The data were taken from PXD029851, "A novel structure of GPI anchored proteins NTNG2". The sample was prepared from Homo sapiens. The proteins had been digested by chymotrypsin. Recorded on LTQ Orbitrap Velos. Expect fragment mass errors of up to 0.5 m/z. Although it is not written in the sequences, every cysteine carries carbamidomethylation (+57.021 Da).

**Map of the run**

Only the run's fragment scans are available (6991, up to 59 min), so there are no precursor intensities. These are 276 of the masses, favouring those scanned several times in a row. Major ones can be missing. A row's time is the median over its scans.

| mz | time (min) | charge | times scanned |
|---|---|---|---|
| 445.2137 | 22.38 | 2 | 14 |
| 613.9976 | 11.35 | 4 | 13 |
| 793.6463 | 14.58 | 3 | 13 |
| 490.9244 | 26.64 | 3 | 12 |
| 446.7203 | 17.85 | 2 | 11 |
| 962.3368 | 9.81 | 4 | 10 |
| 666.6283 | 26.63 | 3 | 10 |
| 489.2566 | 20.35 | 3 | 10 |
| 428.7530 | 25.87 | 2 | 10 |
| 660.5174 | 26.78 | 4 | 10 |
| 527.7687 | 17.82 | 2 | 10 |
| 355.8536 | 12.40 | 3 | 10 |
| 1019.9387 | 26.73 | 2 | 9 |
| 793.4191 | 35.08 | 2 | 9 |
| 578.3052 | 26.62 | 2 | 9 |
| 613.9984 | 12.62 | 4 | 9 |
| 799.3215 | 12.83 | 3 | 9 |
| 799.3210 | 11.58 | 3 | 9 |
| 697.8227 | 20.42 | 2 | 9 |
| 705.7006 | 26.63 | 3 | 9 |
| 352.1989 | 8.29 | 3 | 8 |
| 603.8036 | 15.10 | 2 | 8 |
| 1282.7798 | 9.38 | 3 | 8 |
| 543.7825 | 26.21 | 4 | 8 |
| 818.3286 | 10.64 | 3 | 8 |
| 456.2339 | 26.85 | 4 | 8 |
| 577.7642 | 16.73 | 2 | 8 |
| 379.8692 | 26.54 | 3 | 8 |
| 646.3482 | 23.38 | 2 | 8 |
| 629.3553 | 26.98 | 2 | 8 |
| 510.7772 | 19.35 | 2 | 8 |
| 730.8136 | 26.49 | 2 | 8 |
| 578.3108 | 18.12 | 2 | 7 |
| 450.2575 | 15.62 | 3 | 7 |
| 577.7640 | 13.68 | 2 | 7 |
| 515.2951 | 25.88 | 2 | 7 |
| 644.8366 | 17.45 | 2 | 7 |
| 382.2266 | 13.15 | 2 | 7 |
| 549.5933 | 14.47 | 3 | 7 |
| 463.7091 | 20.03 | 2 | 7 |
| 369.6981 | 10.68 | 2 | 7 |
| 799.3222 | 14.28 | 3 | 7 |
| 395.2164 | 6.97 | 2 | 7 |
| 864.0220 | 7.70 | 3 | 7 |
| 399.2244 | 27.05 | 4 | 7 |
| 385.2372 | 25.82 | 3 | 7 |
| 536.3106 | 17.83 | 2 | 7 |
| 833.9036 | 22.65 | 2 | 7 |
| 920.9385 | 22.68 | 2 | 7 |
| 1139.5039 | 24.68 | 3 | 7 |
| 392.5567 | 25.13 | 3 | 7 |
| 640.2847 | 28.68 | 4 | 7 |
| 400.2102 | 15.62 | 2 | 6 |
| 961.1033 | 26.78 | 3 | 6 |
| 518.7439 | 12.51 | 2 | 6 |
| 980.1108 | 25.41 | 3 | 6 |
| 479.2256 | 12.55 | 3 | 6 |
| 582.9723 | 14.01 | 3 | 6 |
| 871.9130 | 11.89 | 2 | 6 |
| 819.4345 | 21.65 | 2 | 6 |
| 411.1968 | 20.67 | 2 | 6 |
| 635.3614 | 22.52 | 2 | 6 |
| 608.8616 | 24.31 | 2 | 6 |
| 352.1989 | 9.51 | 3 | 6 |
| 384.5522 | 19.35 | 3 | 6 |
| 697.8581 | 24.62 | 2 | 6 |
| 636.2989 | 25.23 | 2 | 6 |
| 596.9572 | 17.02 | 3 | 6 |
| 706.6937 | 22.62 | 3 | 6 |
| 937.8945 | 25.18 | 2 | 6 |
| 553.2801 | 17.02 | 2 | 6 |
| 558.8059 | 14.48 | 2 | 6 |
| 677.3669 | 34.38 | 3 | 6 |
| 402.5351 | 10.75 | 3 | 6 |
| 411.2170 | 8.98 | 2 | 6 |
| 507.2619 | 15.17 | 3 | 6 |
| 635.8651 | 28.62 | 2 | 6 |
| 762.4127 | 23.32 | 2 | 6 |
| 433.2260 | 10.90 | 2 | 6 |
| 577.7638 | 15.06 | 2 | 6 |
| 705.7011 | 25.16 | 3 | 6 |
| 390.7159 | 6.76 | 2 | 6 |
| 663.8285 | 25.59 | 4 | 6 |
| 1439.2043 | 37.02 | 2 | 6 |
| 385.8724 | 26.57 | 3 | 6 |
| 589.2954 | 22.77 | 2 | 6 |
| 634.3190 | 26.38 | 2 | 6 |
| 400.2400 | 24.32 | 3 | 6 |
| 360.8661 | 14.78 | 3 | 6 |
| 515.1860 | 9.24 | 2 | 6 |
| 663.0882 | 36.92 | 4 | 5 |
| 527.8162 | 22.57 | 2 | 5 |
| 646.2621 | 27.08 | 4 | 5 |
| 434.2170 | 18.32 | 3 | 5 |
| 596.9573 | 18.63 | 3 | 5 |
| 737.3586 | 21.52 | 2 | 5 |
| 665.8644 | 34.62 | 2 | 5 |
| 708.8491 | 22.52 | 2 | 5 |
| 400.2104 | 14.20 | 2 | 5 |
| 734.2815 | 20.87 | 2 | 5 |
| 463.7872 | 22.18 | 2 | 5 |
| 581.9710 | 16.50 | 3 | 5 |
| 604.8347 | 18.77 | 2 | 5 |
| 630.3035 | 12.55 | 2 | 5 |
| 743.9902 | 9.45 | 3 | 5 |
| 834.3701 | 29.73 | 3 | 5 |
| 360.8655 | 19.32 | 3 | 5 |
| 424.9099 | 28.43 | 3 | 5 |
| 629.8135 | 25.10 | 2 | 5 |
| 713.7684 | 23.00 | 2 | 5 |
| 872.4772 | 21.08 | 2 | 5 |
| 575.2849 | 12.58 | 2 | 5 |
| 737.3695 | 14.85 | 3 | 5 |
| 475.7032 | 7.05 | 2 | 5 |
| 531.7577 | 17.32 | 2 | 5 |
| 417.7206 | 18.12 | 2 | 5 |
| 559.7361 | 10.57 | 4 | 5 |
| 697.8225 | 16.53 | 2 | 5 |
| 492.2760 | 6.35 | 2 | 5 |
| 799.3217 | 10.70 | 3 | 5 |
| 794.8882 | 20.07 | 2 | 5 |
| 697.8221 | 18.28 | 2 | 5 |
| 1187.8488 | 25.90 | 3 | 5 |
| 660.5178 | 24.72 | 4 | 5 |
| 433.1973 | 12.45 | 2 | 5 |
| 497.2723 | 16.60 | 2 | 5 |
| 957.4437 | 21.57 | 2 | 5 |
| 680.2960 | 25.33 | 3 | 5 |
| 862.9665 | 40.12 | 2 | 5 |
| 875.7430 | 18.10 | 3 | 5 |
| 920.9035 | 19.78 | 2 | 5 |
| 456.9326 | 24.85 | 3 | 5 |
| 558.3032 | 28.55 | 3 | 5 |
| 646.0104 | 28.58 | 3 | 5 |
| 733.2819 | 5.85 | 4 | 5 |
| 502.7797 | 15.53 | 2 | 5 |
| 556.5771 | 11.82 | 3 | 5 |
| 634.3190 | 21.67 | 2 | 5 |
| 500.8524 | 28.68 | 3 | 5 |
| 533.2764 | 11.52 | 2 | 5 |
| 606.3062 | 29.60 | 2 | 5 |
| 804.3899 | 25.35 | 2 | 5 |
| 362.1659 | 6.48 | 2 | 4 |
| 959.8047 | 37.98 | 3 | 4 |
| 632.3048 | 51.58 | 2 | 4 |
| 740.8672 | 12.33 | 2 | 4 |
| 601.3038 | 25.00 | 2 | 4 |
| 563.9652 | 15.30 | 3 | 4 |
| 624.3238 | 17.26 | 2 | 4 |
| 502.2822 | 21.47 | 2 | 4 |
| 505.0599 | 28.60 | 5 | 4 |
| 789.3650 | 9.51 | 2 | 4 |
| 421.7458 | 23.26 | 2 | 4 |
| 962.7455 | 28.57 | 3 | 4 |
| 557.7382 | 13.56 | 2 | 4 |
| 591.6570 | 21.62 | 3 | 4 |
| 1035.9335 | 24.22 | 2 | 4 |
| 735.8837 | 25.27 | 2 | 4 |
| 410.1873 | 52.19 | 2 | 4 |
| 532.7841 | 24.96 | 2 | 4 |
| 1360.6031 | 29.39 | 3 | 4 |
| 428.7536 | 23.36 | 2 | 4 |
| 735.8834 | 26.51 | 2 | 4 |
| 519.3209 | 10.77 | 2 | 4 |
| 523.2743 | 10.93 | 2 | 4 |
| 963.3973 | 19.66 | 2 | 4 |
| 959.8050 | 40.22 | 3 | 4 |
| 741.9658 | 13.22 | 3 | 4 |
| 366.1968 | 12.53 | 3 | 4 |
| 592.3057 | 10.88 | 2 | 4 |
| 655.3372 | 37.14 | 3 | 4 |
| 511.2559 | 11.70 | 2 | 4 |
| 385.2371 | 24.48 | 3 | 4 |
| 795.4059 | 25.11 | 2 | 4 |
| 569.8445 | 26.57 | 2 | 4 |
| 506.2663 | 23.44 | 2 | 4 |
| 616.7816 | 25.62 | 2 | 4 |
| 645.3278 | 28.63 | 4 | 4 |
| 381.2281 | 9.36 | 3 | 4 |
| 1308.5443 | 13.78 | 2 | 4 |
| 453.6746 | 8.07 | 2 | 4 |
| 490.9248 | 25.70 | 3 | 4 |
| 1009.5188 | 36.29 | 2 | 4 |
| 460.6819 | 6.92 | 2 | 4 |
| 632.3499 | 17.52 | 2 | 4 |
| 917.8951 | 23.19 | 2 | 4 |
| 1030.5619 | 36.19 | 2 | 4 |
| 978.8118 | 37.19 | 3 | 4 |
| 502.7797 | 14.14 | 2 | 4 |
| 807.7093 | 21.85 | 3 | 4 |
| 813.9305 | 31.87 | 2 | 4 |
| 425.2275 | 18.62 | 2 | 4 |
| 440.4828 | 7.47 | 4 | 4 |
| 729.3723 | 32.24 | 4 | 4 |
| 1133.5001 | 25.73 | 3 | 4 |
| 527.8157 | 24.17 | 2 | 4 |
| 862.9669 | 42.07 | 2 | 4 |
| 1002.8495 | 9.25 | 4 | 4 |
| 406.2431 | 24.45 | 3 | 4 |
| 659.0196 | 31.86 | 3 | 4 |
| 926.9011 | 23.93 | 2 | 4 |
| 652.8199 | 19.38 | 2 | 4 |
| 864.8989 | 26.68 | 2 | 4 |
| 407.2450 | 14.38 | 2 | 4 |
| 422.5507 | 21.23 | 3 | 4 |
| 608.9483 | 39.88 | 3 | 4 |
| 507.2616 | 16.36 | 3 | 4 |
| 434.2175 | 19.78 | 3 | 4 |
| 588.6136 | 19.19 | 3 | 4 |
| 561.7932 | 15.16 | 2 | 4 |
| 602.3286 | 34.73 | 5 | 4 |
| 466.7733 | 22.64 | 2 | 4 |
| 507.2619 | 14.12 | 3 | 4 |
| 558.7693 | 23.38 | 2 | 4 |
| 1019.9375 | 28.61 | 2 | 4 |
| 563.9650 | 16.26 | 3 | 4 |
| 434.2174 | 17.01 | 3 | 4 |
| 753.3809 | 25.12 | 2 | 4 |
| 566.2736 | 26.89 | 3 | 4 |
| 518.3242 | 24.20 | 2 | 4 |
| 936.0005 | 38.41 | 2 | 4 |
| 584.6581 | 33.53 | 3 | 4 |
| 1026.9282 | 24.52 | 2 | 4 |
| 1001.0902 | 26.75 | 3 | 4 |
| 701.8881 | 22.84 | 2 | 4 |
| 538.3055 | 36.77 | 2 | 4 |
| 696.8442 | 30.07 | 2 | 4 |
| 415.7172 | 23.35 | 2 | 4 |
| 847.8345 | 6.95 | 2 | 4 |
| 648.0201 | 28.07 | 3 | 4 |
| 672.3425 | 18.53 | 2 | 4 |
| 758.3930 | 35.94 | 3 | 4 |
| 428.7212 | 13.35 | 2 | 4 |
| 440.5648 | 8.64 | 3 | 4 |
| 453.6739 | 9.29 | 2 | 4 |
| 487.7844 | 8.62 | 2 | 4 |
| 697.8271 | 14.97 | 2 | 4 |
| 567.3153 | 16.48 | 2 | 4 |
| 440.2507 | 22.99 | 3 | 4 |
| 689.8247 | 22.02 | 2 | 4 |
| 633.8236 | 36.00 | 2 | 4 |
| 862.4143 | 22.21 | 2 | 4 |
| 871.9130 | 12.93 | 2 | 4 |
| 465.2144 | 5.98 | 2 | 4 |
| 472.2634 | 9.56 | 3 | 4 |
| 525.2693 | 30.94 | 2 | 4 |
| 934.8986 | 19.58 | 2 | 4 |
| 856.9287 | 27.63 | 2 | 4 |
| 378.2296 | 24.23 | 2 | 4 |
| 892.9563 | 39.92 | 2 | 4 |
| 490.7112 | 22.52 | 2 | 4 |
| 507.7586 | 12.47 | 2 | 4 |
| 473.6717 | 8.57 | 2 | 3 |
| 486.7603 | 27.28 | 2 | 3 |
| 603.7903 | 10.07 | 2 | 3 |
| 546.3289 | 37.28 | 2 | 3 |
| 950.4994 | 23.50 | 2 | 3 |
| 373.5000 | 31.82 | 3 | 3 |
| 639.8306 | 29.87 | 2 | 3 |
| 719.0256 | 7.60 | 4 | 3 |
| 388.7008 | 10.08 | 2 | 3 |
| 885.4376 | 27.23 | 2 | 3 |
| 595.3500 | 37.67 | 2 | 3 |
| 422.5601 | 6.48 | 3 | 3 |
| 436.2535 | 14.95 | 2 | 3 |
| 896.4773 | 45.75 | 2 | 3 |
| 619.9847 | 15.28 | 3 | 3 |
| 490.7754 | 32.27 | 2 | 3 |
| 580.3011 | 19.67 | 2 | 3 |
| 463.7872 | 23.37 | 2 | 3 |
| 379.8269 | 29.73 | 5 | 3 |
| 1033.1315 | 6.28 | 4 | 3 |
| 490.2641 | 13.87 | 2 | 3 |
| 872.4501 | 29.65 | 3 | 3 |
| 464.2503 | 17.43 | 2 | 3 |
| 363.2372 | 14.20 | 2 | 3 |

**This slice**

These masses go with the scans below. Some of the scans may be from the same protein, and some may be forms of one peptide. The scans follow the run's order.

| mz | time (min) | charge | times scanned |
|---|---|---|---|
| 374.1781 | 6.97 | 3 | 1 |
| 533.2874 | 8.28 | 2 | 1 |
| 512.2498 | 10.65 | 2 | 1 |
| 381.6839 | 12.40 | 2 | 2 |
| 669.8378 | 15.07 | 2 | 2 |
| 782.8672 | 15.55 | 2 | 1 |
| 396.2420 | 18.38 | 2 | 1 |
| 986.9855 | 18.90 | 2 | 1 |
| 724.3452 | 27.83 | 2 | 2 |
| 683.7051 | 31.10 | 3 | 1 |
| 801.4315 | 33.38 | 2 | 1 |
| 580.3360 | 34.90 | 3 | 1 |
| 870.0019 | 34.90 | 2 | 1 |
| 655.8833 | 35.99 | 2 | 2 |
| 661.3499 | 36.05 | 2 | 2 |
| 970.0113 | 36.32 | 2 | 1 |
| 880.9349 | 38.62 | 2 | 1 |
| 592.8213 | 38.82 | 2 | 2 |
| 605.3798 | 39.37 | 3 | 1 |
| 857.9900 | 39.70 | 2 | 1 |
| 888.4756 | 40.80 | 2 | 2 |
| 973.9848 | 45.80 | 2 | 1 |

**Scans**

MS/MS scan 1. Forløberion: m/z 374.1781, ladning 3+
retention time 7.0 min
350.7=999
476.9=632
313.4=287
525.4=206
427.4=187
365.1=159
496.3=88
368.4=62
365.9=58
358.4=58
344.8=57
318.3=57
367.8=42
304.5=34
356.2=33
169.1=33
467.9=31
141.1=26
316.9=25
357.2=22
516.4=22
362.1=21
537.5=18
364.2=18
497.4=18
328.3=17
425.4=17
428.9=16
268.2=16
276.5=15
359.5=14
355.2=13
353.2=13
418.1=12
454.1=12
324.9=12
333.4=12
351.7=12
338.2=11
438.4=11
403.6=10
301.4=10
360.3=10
Call: APVLDCHTAH
Assignment confidence: confident
Other contenders: nothing close
Fragment ions: 350.7 y(9)^3, 476.9 y(8)^2, 313.4 y(5)^2, 525.4 y(9)^2, 427.4 y(7)^2, 496.3 b(5), 169.1 b(2), 141.1 a(2), 497.4 b(5)+i

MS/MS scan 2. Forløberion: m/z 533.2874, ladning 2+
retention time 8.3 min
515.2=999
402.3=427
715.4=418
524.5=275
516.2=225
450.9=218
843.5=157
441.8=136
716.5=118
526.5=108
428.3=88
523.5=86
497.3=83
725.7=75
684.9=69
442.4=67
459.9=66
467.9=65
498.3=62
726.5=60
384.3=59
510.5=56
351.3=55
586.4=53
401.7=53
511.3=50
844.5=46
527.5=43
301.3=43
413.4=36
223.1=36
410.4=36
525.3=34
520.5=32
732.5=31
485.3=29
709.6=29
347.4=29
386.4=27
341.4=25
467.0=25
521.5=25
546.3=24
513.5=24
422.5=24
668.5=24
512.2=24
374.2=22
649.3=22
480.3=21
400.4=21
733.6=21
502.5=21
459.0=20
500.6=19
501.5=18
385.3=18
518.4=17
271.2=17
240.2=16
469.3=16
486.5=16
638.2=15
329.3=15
Call: RALSTGEKGF
Assignment confidence: confident
Other contenders: nothing close
Fragment ions: 715.4 b(7), 524.5 precursor-H2O^2, 450.9 b(9)^2, 843.5 b(8), 441.8 b(9)-H2O^2, 716.5 b(7)+i, 428.3 b(4), 351.3 y(3), 586.4 b(6), 844.5 b(8)+i, 223.1 y(2), 410.4 b(4)-H2O, 341.4 b(3), 480.3 y(4), 400.4 a(4)

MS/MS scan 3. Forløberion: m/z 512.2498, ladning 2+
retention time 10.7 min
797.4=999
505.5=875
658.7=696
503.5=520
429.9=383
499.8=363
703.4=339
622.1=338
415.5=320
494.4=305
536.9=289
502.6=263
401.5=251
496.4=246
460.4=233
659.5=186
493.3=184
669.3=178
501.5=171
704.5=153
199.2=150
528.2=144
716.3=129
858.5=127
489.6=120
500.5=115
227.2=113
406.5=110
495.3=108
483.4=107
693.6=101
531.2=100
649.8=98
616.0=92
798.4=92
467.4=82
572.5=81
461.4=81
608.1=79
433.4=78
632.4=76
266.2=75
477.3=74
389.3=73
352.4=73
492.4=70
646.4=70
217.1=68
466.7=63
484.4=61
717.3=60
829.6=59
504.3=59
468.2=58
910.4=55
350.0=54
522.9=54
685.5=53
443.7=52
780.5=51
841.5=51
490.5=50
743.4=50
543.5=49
Call: LIKNCNDF
Assignment confidence: confident
Other contenders: nothing close
Fragment ions: 797.4 y(6), 503.5 precursor-H2O^2, 429.9 b(7)^2, 669.3 y(5), 199.2 a(2), 858.5 b(7), 227.2 b(2), 798.4 y(6)+i, 910.4 y(7), 841.5 b(7)-NH3, 743.4 b(6)

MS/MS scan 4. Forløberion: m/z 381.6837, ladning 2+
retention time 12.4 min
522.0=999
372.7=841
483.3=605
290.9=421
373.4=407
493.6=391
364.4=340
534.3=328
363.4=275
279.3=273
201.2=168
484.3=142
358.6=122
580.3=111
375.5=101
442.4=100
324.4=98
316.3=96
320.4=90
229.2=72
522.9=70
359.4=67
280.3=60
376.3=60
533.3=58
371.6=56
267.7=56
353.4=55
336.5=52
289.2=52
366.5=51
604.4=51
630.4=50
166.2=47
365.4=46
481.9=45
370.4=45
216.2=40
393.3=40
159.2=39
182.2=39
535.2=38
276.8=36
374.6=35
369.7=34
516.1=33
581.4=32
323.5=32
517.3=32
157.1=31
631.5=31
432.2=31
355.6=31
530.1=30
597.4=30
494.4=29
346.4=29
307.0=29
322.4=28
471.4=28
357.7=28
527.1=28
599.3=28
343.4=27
Call: unidentified

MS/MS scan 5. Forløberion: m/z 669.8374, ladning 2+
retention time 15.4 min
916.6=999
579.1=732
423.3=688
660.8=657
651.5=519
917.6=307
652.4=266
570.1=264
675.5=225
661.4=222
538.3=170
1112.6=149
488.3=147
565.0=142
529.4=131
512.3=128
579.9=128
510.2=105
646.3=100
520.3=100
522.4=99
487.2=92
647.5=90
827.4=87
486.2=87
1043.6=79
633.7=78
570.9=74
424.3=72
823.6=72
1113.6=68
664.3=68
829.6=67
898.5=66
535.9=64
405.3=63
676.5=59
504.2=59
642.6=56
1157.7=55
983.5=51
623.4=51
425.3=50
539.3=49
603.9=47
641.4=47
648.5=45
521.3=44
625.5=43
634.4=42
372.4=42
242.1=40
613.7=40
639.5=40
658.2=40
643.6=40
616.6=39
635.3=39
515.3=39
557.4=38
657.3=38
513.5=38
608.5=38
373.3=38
Call: LIERYPGSPGSY
Assignment confidence: confident
Other contenders: nothing close
Fragment ions: 916.6 b(8), 423.3 y(4), 660.8 precursor-H2O^2, 917.6 b(8)+i, 675.5 b(5), 1112.6 y(10), 512.3 b(4), 510.2 y(5), 646.3 y(7)-H2O, 827.4 y(8), 424.3 y(4)+i, 1113.6 y(10)+i, 664.3 y(7), 829.6 b(7), 898.5 b(8)-H2O, 405.3 y(4)-H2O, 676.5 b(5)+i, 1157.7 b(11), 983.5 y(9), 513.5 b(4)+i

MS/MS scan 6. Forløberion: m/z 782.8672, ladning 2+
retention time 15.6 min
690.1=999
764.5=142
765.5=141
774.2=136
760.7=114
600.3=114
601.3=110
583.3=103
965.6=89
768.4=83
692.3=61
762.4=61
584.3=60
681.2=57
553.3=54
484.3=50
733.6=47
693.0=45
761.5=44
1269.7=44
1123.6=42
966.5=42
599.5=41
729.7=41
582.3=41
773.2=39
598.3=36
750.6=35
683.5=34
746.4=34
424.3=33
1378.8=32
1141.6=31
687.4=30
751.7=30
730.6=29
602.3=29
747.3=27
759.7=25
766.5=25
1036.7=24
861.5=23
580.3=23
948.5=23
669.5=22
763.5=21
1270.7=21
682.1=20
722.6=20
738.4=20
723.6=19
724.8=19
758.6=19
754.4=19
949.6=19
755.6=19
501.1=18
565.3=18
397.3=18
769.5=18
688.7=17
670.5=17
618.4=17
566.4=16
Call: VSPSASAWPEEKNY
Assignment confidence: confident
Other contenders: nothing close
Fragment ions: 690.1 y(12)^2, 774.2 precursor-H2O^2, 600.3 b(7), 583.3 b(7)-NH3, 965.6 y(7), 768.4 b(8)-H2O, 762.4 y(6)-NH3, 553.3 y(4), 1269.7 b(12), 966.5 y(7)+i, 582.3 b(7)-H2O, 1378.8 y(12), 1141.6 b(11), 1036.7 y(8), 948.5 y(7)-NH3, 763.5 y(6)-NH3+i, 1270.7 b(12)+i

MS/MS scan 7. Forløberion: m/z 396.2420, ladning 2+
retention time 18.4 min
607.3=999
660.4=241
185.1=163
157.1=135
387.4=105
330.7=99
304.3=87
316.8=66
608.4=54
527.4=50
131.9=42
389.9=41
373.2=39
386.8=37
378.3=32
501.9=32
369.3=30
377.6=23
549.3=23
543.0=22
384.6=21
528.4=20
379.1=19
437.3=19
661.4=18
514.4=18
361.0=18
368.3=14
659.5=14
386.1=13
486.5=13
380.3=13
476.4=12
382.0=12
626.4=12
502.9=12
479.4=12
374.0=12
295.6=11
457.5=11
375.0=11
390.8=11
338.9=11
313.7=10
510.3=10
Call: LAPGHAIL
Assignment confidence: probable
Other contenders: nothing close
Fragment ions: 607.3 y(6), 660.4 b(7), 185.1 b(2), 157.1 a(2), 387.4 precursor-H2O^2, 330.7 b(7)^2, 304.3 y(6)^2, 608.4 y(6)+i, 131.9 y(1), 661.4 b(7)+i

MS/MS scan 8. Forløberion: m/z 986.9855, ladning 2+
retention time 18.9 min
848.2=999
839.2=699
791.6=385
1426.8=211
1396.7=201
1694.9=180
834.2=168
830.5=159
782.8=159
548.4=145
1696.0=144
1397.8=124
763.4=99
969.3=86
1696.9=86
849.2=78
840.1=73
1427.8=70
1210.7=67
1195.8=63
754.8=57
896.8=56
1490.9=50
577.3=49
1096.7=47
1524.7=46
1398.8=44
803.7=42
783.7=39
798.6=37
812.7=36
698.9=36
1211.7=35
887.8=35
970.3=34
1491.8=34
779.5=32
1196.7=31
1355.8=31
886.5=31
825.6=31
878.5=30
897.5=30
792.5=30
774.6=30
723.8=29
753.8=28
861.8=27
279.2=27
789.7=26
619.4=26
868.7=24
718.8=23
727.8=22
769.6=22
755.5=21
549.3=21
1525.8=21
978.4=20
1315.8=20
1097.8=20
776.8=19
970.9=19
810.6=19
Call: AAGCGQNPVRQASVGAGIPY
Assignment confidence: probable
Other contenders: nothing close
Fragment ions: 848.2 b(18)^2, 839.2 b(18)-H2O^2, 791.6 b(17)^2, 1396.7 b(14), 1694.9 b(18), 834.2 y(9), 1696.0 b(18)+i, 1397.8 b(14)+i, 763.4 y(8), 1210.7 b(12), 577.3 y(6), 1524.7 b(16), 1211.7 b(12)+i, 279.2 y(2), 1525.8 b(16)+i

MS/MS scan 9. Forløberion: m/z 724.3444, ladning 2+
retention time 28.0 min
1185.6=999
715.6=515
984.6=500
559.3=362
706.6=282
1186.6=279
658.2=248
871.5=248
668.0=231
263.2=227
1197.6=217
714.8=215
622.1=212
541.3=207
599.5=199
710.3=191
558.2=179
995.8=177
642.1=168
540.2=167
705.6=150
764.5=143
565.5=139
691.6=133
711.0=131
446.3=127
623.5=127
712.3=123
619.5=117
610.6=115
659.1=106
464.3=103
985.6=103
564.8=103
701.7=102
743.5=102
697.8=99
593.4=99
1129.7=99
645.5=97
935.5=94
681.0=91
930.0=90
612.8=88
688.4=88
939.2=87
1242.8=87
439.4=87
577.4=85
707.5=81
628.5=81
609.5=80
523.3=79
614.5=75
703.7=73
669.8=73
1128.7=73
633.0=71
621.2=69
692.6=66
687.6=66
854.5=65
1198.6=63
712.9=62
Call: SYGGVIQDDHIPF
Assignment confidence: confident
Other contenders: nothing close
Fragment ions: 1185.6 b(11), 715.6 precursor-H2O^2, 984.6 y(8), 559.3 b(6)-H2O, 1186.6 b(11)+i, 871.5 y(7), 263.2 y(2), 1197.6 y(11), 599.5 y(11)^2, 446.3 b(5)-H2O, 464.3 b(5), 985.6 y(8)+i, 743.5 y(6), 935.5 b(9), 681.0 y(12)^2, 688.4 b(7)-NH3, 577.4 b(6), 628.5 y(5), 687.6 b(7)-H2O, 854.5 y(7)-NH3, 1198.6 y(11)+i

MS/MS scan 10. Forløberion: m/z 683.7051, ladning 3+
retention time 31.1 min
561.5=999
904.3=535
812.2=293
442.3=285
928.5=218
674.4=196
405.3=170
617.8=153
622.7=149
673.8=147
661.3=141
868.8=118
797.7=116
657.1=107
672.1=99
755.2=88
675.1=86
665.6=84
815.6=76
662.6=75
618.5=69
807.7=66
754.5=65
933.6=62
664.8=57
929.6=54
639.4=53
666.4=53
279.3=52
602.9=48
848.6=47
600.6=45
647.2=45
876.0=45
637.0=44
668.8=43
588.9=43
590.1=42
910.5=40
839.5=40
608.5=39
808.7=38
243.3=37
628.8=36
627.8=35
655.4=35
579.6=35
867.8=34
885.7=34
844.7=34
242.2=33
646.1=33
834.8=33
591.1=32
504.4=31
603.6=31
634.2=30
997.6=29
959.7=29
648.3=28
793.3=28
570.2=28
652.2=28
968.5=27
Call: LEALDCILPPTRPTDKPL
Assignment confidence: confident
Other contenders: nothing close
Fragment ions: 561.5 y(10)^2, 904.3 y(16)^2, 812.2 y(14)^2, 928.5 b(8), 674.4 y(12)^2, 617.8 y(11)^2, 868.8 y(15)^2, 665.6 y(12)-H2O^2, 754.5 y(13)^2, 929.6 b(8)+i, 968.5 y(17)^2

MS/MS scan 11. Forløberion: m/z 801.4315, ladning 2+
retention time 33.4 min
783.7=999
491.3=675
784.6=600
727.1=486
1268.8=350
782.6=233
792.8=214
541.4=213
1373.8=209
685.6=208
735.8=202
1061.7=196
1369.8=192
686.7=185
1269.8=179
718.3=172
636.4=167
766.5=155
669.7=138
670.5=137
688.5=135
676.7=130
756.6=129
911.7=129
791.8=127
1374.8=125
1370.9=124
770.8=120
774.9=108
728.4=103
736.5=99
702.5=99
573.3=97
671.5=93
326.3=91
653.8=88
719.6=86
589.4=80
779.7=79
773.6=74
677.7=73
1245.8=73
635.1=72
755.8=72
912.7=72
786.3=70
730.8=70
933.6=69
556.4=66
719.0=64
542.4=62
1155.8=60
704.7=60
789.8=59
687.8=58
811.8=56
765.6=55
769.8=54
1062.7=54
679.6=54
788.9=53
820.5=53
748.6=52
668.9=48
Call: KAELVQLEDEITTL
Assignment confidence: confident
Other contenders: nothing close
Fragment ions: 727.1 b(13)-H2O^2, 1268.8 b(11), 782.6 b(7), 792.8 precursor-H2O^2, 541.4 b(5), 685.6 b(12)^2, 1061.7 y(9), 1369.8 b(12), 1269.8 b(11)+i, 911.7 b(8), 1370.9 b(12)+i, 912.7 b(8)+i, 933.6 y(8), 542.4 b(5)+i, 1155.8 b(10), 765.6 b(7)-NH3, 1062.7 y(9)+i, 820.5 y(7)

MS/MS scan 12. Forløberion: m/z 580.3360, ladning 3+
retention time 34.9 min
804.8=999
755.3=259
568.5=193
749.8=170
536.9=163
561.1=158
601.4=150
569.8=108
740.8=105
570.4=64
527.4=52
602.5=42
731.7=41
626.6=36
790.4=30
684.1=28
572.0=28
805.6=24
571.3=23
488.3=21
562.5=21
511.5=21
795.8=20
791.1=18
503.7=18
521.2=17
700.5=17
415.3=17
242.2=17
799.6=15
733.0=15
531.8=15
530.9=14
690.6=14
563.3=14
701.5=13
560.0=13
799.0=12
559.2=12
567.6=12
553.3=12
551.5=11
Call: AAVPVQDLGSTVIKEVL
Assignment confidence: confident
Other contenders: nothing close
Fragment ions: 804.8 b(16)^2, 755.3 b(15)^2, 749.8 y(14)^2, 561.1 b(12)-H2O^2, 601.4 y(5), 740.8 y(14)-H2O^2 or y(14)-NH3^2, 602.5 y(5)+i, 626.6 b(13)^2, 488.3 y(4)

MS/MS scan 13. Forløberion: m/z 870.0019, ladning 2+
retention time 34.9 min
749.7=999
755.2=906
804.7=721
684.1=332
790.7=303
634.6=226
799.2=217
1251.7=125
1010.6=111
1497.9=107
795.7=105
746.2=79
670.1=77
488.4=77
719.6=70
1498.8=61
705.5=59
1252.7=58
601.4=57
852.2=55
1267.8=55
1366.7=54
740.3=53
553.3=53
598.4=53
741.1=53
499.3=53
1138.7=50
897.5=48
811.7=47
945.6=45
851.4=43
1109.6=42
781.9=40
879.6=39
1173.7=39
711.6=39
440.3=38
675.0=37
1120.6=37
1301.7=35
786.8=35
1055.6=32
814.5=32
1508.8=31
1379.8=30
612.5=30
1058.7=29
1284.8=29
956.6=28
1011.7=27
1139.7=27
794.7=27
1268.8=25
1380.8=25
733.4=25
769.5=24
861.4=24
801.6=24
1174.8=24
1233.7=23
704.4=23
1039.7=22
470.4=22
The same neutral mass as scan 12, at another charge and at about the same time. The peaks in common include scan 12's b(15)^2, b(16)^2, y(4), y(5) and y(14)^2.
Call: AAVPVQDLGSTVIKEVL
Assignment confidence: confident
Other contenders: nothing close
Fragment ions: 749.7 y(14)^2, 755.2 b(15)^2, 804.7 b(16)^2, 799.2 y(15)^2, 1251.7 b(13), 1497.9 y(14), 795.7 b(16)-H2O^2, 488.4 y(4), 1498.8 y(14)+i, 1252.7 b(13)+i, 601.4 y(5), 1138.7 b(12), 945.6 y(9), 851.4 b(9), 1173.7 y(11), 1120.6 b(12)-H2O, 1301.7 y(12), 1508.8 b(15), 1379.8 b(14), 1058.7 y(10), 1284.8 y(12)-NH3, 1139.7 b(12)+i, 1380.8 b(14)+i, 801.6 y(7), 1174.8 y(11)+i, 1233.7 b(13)-H2O, 1039.7 b(11), 470.4 y(4)-H2O

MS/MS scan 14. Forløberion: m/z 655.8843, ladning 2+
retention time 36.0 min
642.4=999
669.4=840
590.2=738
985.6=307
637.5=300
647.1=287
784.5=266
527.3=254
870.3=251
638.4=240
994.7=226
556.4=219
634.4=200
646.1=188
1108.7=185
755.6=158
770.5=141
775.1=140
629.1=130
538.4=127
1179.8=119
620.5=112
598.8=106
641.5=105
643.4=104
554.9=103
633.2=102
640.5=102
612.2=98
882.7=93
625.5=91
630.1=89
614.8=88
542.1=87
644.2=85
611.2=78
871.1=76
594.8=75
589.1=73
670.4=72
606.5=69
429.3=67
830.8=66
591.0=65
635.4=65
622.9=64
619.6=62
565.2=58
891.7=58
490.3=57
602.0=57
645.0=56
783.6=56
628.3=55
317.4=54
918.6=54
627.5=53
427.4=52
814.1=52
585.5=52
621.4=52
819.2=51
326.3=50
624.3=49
Call: no reliable match

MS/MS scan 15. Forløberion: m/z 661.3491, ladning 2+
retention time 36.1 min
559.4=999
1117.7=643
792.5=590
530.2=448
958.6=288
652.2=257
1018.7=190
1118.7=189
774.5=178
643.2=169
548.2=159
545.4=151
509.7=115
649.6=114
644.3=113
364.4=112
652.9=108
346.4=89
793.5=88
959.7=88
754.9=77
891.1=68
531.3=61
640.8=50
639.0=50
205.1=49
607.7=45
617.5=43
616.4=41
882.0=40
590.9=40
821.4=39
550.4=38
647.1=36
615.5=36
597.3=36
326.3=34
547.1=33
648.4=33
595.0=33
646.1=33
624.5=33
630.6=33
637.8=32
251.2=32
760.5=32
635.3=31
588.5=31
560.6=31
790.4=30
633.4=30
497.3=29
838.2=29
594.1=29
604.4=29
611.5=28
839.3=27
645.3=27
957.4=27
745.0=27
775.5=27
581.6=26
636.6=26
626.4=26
Call: HLIPSPFPEVW
Assignment confidence: confident
Other contenders: nothing close
Fragment ions: 559.4 b(10)^2, 1117.7 b(10), 792.5 b(7), 530.2 y(4), 958.6 y(8), 652.2 precursor-H2O^2, 1018.7 b(9), 1118.7 b(10)+i, 774.5 y(6), 364.4 b(3), 346.4 b(3)-H2O, 793.5 b(7)+i, 959.7 y(8)+i, 531.3 y(4)+i, 205.1 y(1), 617.5 a(6), 251.2 b(2), 775.5 y(6)+i

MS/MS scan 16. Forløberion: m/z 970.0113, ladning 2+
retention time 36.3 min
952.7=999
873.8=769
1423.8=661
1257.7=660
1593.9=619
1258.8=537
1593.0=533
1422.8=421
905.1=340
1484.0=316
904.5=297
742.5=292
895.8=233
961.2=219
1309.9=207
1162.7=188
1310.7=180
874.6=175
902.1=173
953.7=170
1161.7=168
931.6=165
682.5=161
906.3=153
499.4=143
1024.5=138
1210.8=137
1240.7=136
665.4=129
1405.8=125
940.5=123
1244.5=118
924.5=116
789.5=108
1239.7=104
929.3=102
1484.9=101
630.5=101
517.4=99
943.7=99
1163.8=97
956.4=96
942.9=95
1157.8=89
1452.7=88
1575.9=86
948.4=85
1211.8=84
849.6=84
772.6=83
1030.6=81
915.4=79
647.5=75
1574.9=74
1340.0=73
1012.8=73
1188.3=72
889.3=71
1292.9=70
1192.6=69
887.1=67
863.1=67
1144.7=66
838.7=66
Call: GNSGGPLVNLDGEVIGINTL
Assignment confidence: probable
Other contenders: nothing close
Fragment ions: 1257.7 y(12), 1593.9 b(17)+i, 1258.8 y(12)+i, 1593.0 b(17), 1422.8 b(15), 961.2 precursor-H2O^2, 1309.9 b(14), 1310.7 b(14)+i, 682.5 b(8), 499.4 y(5)-H2O, 1024.5 b(11), 1210.8 b(13), 1240.7 y(12)-NH3, 665.4 b(8)-NH3, 1405.8 b(15)-NH3, 1239.7 y(12)-H2O, 630.5 y(6), 517.4 y(5), 1575.9 b(17)-NH3, 1211.8 b(13)+i, 1030.6 y(10), 915.4 y(9), 1574.9 b(17)-H2O, 1340.0 y(13)-NH3, 1012.8 y(10)-H2O, 1292.9 b(14)-NH3, 1192.6 b(13)-H2O

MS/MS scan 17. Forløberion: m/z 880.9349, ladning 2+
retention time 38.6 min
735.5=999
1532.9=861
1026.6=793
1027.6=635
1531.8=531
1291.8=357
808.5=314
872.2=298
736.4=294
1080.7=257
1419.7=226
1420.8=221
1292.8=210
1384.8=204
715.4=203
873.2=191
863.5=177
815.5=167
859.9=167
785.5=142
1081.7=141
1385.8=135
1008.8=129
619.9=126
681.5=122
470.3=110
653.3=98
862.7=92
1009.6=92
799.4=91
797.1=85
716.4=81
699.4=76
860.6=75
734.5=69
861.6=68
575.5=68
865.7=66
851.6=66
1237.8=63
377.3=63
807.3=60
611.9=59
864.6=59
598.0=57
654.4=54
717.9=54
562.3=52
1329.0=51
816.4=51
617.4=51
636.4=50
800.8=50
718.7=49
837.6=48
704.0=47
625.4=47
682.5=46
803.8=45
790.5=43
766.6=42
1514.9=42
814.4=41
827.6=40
Call: DLIGAPNPTFPNFFPN
Assignment confidence: confident
Other contenders: nothing close
Fragment ions: 735.5 y(6), 1532.9 y(14), 1026.6 b(10), 1027.6 b(10)+i, 1531.8 b(14), 1291.8 y(11), 872.2 precursor-H2O^2, 736.4 y(6)+i, 1080.7 y(9), 1419.7 y(13), 1420.8 y(13)+i, 1292.8 y(11)+i, 1384.8 b(13), 1081.7 y(9)+i, 1385.8 b(13)+i, 681.5 b(7), 470.3 b(5), 851.6 a(9), 1237.8 b(12), 377.3 y(3), 682.5 b(7)+i

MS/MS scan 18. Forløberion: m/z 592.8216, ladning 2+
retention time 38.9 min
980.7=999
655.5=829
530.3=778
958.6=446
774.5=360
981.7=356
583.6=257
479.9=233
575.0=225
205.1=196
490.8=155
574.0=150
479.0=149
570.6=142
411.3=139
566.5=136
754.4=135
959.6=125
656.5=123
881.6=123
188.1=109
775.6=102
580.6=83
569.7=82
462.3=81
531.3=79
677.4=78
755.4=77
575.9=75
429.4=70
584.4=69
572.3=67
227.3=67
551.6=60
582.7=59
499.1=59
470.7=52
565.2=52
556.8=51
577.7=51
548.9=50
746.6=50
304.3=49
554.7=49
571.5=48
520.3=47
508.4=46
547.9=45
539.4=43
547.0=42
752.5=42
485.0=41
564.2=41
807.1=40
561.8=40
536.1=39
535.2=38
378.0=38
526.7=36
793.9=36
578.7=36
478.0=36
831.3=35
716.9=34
Relative to scan 15, this peptide measures about 137.06 Da lighter. The peaks in common include scan 15's y(1), y(4), y(6) and y(8). Moved by the same mass: scan 15's b(3) to 227.3 (b(2) here), b(7) to 655.5 (b(6) here), b(9) to 881.6 (b(8) here), b(10) to 980.7 (b(9) here).
Call: LIPSPFPEVW
Assignment confidence: confident
Other contenders: nothing close
Fragment ions: 980.7 b(9), 655.5 b(6), 530.3 y(4), 958.6 y(8), 774.5 y(6), 981.7 b(9)+i, 583.6 precursor-H2O^2, 205.1 y(1), 411.3 b(4), 959.6 y(8)+i, 656.5 b(6)+i, 881.6 b(8), 188.1 y(1)-NH3, 775.6 y(6)+i, 531.3 y(4)+i, 677.4 y(5), 227.3 b(2), 304.3 y(2), 508.4 b(5), 752.5 b(7)

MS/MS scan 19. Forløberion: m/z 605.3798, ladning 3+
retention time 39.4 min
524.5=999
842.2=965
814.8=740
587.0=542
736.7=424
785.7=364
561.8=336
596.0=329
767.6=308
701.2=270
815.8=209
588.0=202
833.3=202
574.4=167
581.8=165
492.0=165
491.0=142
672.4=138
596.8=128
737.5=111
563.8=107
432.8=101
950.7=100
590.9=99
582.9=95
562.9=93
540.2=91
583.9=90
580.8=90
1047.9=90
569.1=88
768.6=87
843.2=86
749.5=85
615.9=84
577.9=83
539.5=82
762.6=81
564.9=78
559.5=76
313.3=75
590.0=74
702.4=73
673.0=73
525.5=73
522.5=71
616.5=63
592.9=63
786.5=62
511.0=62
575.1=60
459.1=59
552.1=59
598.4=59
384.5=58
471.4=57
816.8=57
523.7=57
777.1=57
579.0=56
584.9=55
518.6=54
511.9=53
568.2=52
Call: EVVRGLLPPLRIPELL
Assignment confidence: confident
Other contenders: nothing close
Fragment ions: 524.5 y(9)^2, 842.2 b(15)^2, 785.7 b(14)^2, 561.8 b(15)^3, 767.6 b(7), 672.4 b(12)^2, 432.8 b(8)^2, 950.7 y(8), 580.8 y(10)^2, 768.6 b(7)+i, 749.5 b(7)-H2O, 615.9 b(11)^2, 384.5 b(7)^2, 471.4 y(4)

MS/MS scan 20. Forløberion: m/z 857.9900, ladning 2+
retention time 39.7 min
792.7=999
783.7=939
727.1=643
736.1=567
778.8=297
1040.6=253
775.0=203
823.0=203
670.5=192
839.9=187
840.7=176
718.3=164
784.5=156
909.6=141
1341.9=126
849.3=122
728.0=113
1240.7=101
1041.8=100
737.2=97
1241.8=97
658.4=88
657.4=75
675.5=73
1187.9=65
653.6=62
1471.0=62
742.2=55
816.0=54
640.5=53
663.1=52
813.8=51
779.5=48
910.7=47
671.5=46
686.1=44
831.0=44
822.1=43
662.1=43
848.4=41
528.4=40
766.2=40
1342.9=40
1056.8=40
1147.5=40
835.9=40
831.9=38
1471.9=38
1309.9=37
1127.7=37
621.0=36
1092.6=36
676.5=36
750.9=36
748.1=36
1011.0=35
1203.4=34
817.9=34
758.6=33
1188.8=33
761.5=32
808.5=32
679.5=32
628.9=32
Call: TIANQFPLNKLTELL
Assignment confidence: confident
Other contenders: nothing close
Fragment ions: 792.7 b(14)^2, 783.7 b(14)-H2O^2, 727.1 b(13)-H2O^2, 736.1 b(13)^2, 1040.6 y(9), 1341.9 b(12), 849.3 precursor-H2O^2, 1240.7 b(11), 1041.8 y(9)+i, 1241.8 b(11)+i, 658.4 b(6)-NH3, 657.4 b(6)-H2O, 675.5 b(6), 1187.9 y(10), 1471.0 b(13), 528.4 b(5), 1342.9 b(12)+i, 1471.9 b(13)+i, 1127.7 b(10), 676.5 b(6)+i, 1188.8 y(10)+i

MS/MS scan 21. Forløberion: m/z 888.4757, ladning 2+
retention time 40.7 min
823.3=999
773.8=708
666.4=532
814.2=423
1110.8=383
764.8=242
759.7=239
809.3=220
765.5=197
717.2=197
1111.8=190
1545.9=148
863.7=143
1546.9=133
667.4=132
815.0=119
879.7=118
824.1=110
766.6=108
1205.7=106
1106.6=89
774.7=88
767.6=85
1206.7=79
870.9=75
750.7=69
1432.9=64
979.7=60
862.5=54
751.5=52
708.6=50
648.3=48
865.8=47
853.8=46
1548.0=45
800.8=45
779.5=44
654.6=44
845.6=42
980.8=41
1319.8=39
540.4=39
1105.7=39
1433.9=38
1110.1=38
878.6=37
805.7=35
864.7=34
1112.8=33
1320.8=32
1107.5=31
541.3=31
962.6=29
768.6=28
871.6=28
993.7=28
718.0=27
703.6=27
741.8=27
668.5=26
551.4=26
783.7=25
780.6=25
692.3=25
Call: DKDSGYPETLVNLIVL
Assignment confidence: confident
Other contenders: nothing close
Fragment ions: 823.3 b(15)^2, 773.8 b(14)^2, 666.4 b(6), 814.2 b(15)-H2O^2, 1110.8 y(10), 717.2 b(13)^2, 1111.8 y(10)+i, 1545.9 b(14), 1546.9 b(14)+i, 667.4 b(6)+i, 879.7 precursor-H2O^2, 1205.7 b(11), 1106.6 b(10), 1206.7 b(11)+i, 1432.9 b(13), 648.3 b(6)-H2O, 1319.8 b(12), 1433.9 b(13)+i, 1320.8 b(12)+i, 1107.5 b(10)+i, 783.7 y(7)

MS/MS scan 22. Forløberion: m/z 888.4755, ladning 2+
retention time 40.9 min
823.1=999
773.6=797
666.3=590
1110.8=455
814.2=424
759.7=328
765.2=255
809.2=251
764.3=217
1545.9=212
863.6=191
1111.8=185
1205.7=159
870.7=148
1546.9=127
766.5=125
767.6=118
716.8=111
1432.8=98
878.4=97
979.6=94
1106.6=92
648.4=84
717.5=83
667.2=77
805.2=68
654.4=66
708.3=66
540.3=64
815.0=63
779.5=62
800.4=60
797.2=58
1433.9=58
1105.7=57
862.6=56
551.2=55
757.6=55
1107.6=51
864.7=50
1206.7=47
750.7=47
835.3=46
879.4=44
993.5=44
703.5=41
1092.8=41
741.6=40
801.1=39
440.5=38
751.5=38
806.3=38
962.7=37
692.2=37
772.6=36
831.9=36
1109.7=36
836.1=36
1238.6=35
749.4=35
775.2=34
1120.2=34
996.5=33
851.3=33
The same precursor as scan 21 and at about the same time. The peaks in common include that scan's b(6), b(10), b(11), b(13), b(14), b(14)^2, b(15)^2 and y(10).
Call: DKDSGYPETLVNLIVL
Assignment confidence: probable
Other contenders: nothing close
Fragment ions: 823.1 b(15)^2, 773.6 b(14)^2, 666.3 b(6), 1110.8 y(10), 814.2 b(15)-H2O^2, 1545.9 b(14), 1111.8 y(10)+i, 1205.7 b(11), 1546.9 b(14)+i, 766.5 y(7)-NH3, 1432.8 b(13), 1106.6 b(10), 648.4 b(6)-H2O, 667.2 b(6)+i, 1433.9 b(13)+i, 1107.6 b(10)+i, 1206.7 b(11)+i, 993.5 b(9), 1092.8 y(10)-H2O

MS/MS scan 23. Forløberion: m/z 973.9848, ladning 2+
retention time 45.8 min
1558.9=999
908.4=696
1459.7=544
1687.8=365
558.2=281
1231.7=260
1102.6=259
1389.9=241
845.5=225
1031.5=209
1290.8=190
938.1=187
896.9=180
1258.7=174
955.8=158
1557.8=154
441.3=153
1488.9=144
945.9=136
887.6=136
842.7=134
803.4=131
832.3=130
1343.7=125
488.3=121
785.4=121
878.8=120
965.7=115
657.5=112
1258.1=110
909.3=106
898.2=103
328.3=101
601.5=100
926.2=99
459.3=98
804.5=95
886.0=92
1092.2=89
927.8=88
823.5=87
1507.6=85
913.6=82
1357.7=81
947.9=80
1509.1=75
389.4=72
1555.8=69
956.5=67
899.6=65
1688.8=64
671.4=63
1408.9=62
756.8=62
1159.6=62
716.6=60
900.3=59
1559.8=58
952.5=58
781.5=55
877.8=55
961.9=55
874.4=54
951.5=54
Call: (+42.01)-SESLVVCDVAEDLVEKL
Assignment confidence: confident
Other contenders: nothing close
Fragment ions: 1558.9 b(14), 908.4 b(16)^2, 1459.7 b(13), 1687.8 b(15), 558.2 b(5), 1231.7 b(11), 1102.6 b(10), 1389.9 y(12), 845.5 y(7), 1031.5 b(9), 1290.8 y(11), 441.3 b(4)-H2O, 1488.9 y(13), 488.3 y(4), 657.5 b(6), 328.3 b(3)-H2O, 601.5 y(5), 459.3 b(4), 389.4 y(3), 899.6 y(8)-NH3, 1688.8 b(15)+i, 716.6 y(6), 1559.8 b(14)+i

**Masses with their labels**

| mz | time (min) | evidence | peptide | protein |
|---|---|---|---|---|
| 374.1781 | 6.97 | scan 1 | APVLDCHTAH | EEF1A1 |
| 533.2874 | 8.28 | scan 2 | RALSTGEKGF | PPIA (or a close relative) |
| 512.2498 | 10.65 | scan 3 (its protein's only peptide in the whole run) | LIKNCNDF | YWHAH (rests on one peptide) |
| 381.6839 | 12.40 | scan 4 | no label | - |
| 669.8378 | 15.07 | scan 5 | LIERYPGSPGSY | QPCT |
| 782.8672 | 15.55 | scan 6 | VSPSASAWPEEKNY | QPCT |
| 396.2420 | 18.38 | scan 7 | LAPGHAIL | - |
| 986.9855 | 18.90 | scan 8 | AAGCGQNPVRQASVGAGIPY | ACAT2 |
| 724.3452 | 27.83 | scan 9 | SYGGVIQDDHIPF | QPCT |
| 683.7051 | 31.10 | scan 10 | LEALDCILPPTRPTDKPL | EEF1A1 (or a close relative) |
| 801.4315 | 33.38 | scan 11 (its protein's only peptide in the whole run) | KAELVQLEDEITTL | TPD52L1 (rests on one peptide) |
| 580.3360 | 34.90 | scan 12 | AAVPVQDLGSTVIKEVL | ACAT2 |
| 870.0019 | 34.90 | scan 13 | AAVPVQDLGSTVIKEVL | ACAT2 |
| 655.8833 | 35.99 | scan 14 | no label | - |
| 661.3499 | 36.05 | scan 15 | HLIPSPFPEVW | QPCT |
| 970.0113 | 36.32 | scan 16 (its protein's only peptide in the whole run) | GNSGGPLVNLDGEVIGINTL | HTRA3 (or a close relative) (rests on one peptide) |
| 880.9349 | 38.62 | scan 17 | DLIGAPNPTFPNFFPN | QPCT |
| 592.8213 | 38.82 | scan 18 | LIPSPFPEVW | QPCT |
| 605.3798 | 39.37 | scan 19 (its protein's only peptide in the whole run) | EVVRGLLPPLRIPELL | RBM42 (rests on one peptide) |
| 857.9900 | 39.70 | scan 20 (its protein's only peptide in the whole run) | TIANQFPLNKLTELL | FARSB (rests on one peptide) |
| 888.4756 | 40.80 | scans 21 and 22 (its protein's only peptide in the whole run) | DKDSGYPETLVNLIVL | COPE (rests on one peptide) |
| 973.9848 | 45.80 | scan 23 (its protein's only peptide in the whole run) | (+42.01)-SESLVVCDVAEDLVEKL | GMFB (rests on one peptide) |

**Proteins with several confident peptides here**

- Scans 1 and 10: 2 peptides of Elongation factor 1-alpha 1 (EEF1A1, P68104). These scans cover residues 229-246 and 358-367 of its 462 residues. 1 of the peptides could also come from a close relative.
- Scans 5, 6, 9, 15, 17 and 18: 6 peptides of Glutaminyl-peptide cyclotransferase (QPCT, Q16769). These scans cover residues 29-42, 74-85, 248-263, 298-310 and 319-329 of its 361 residues.
- Scans 8, 12 and 13: 2 peptides of Acetyl-CoA acetyltransferase, cytosolic (ACAT2, Q9BWD1). These scans cover residues 26-42 and 62-81 of its 397 residues.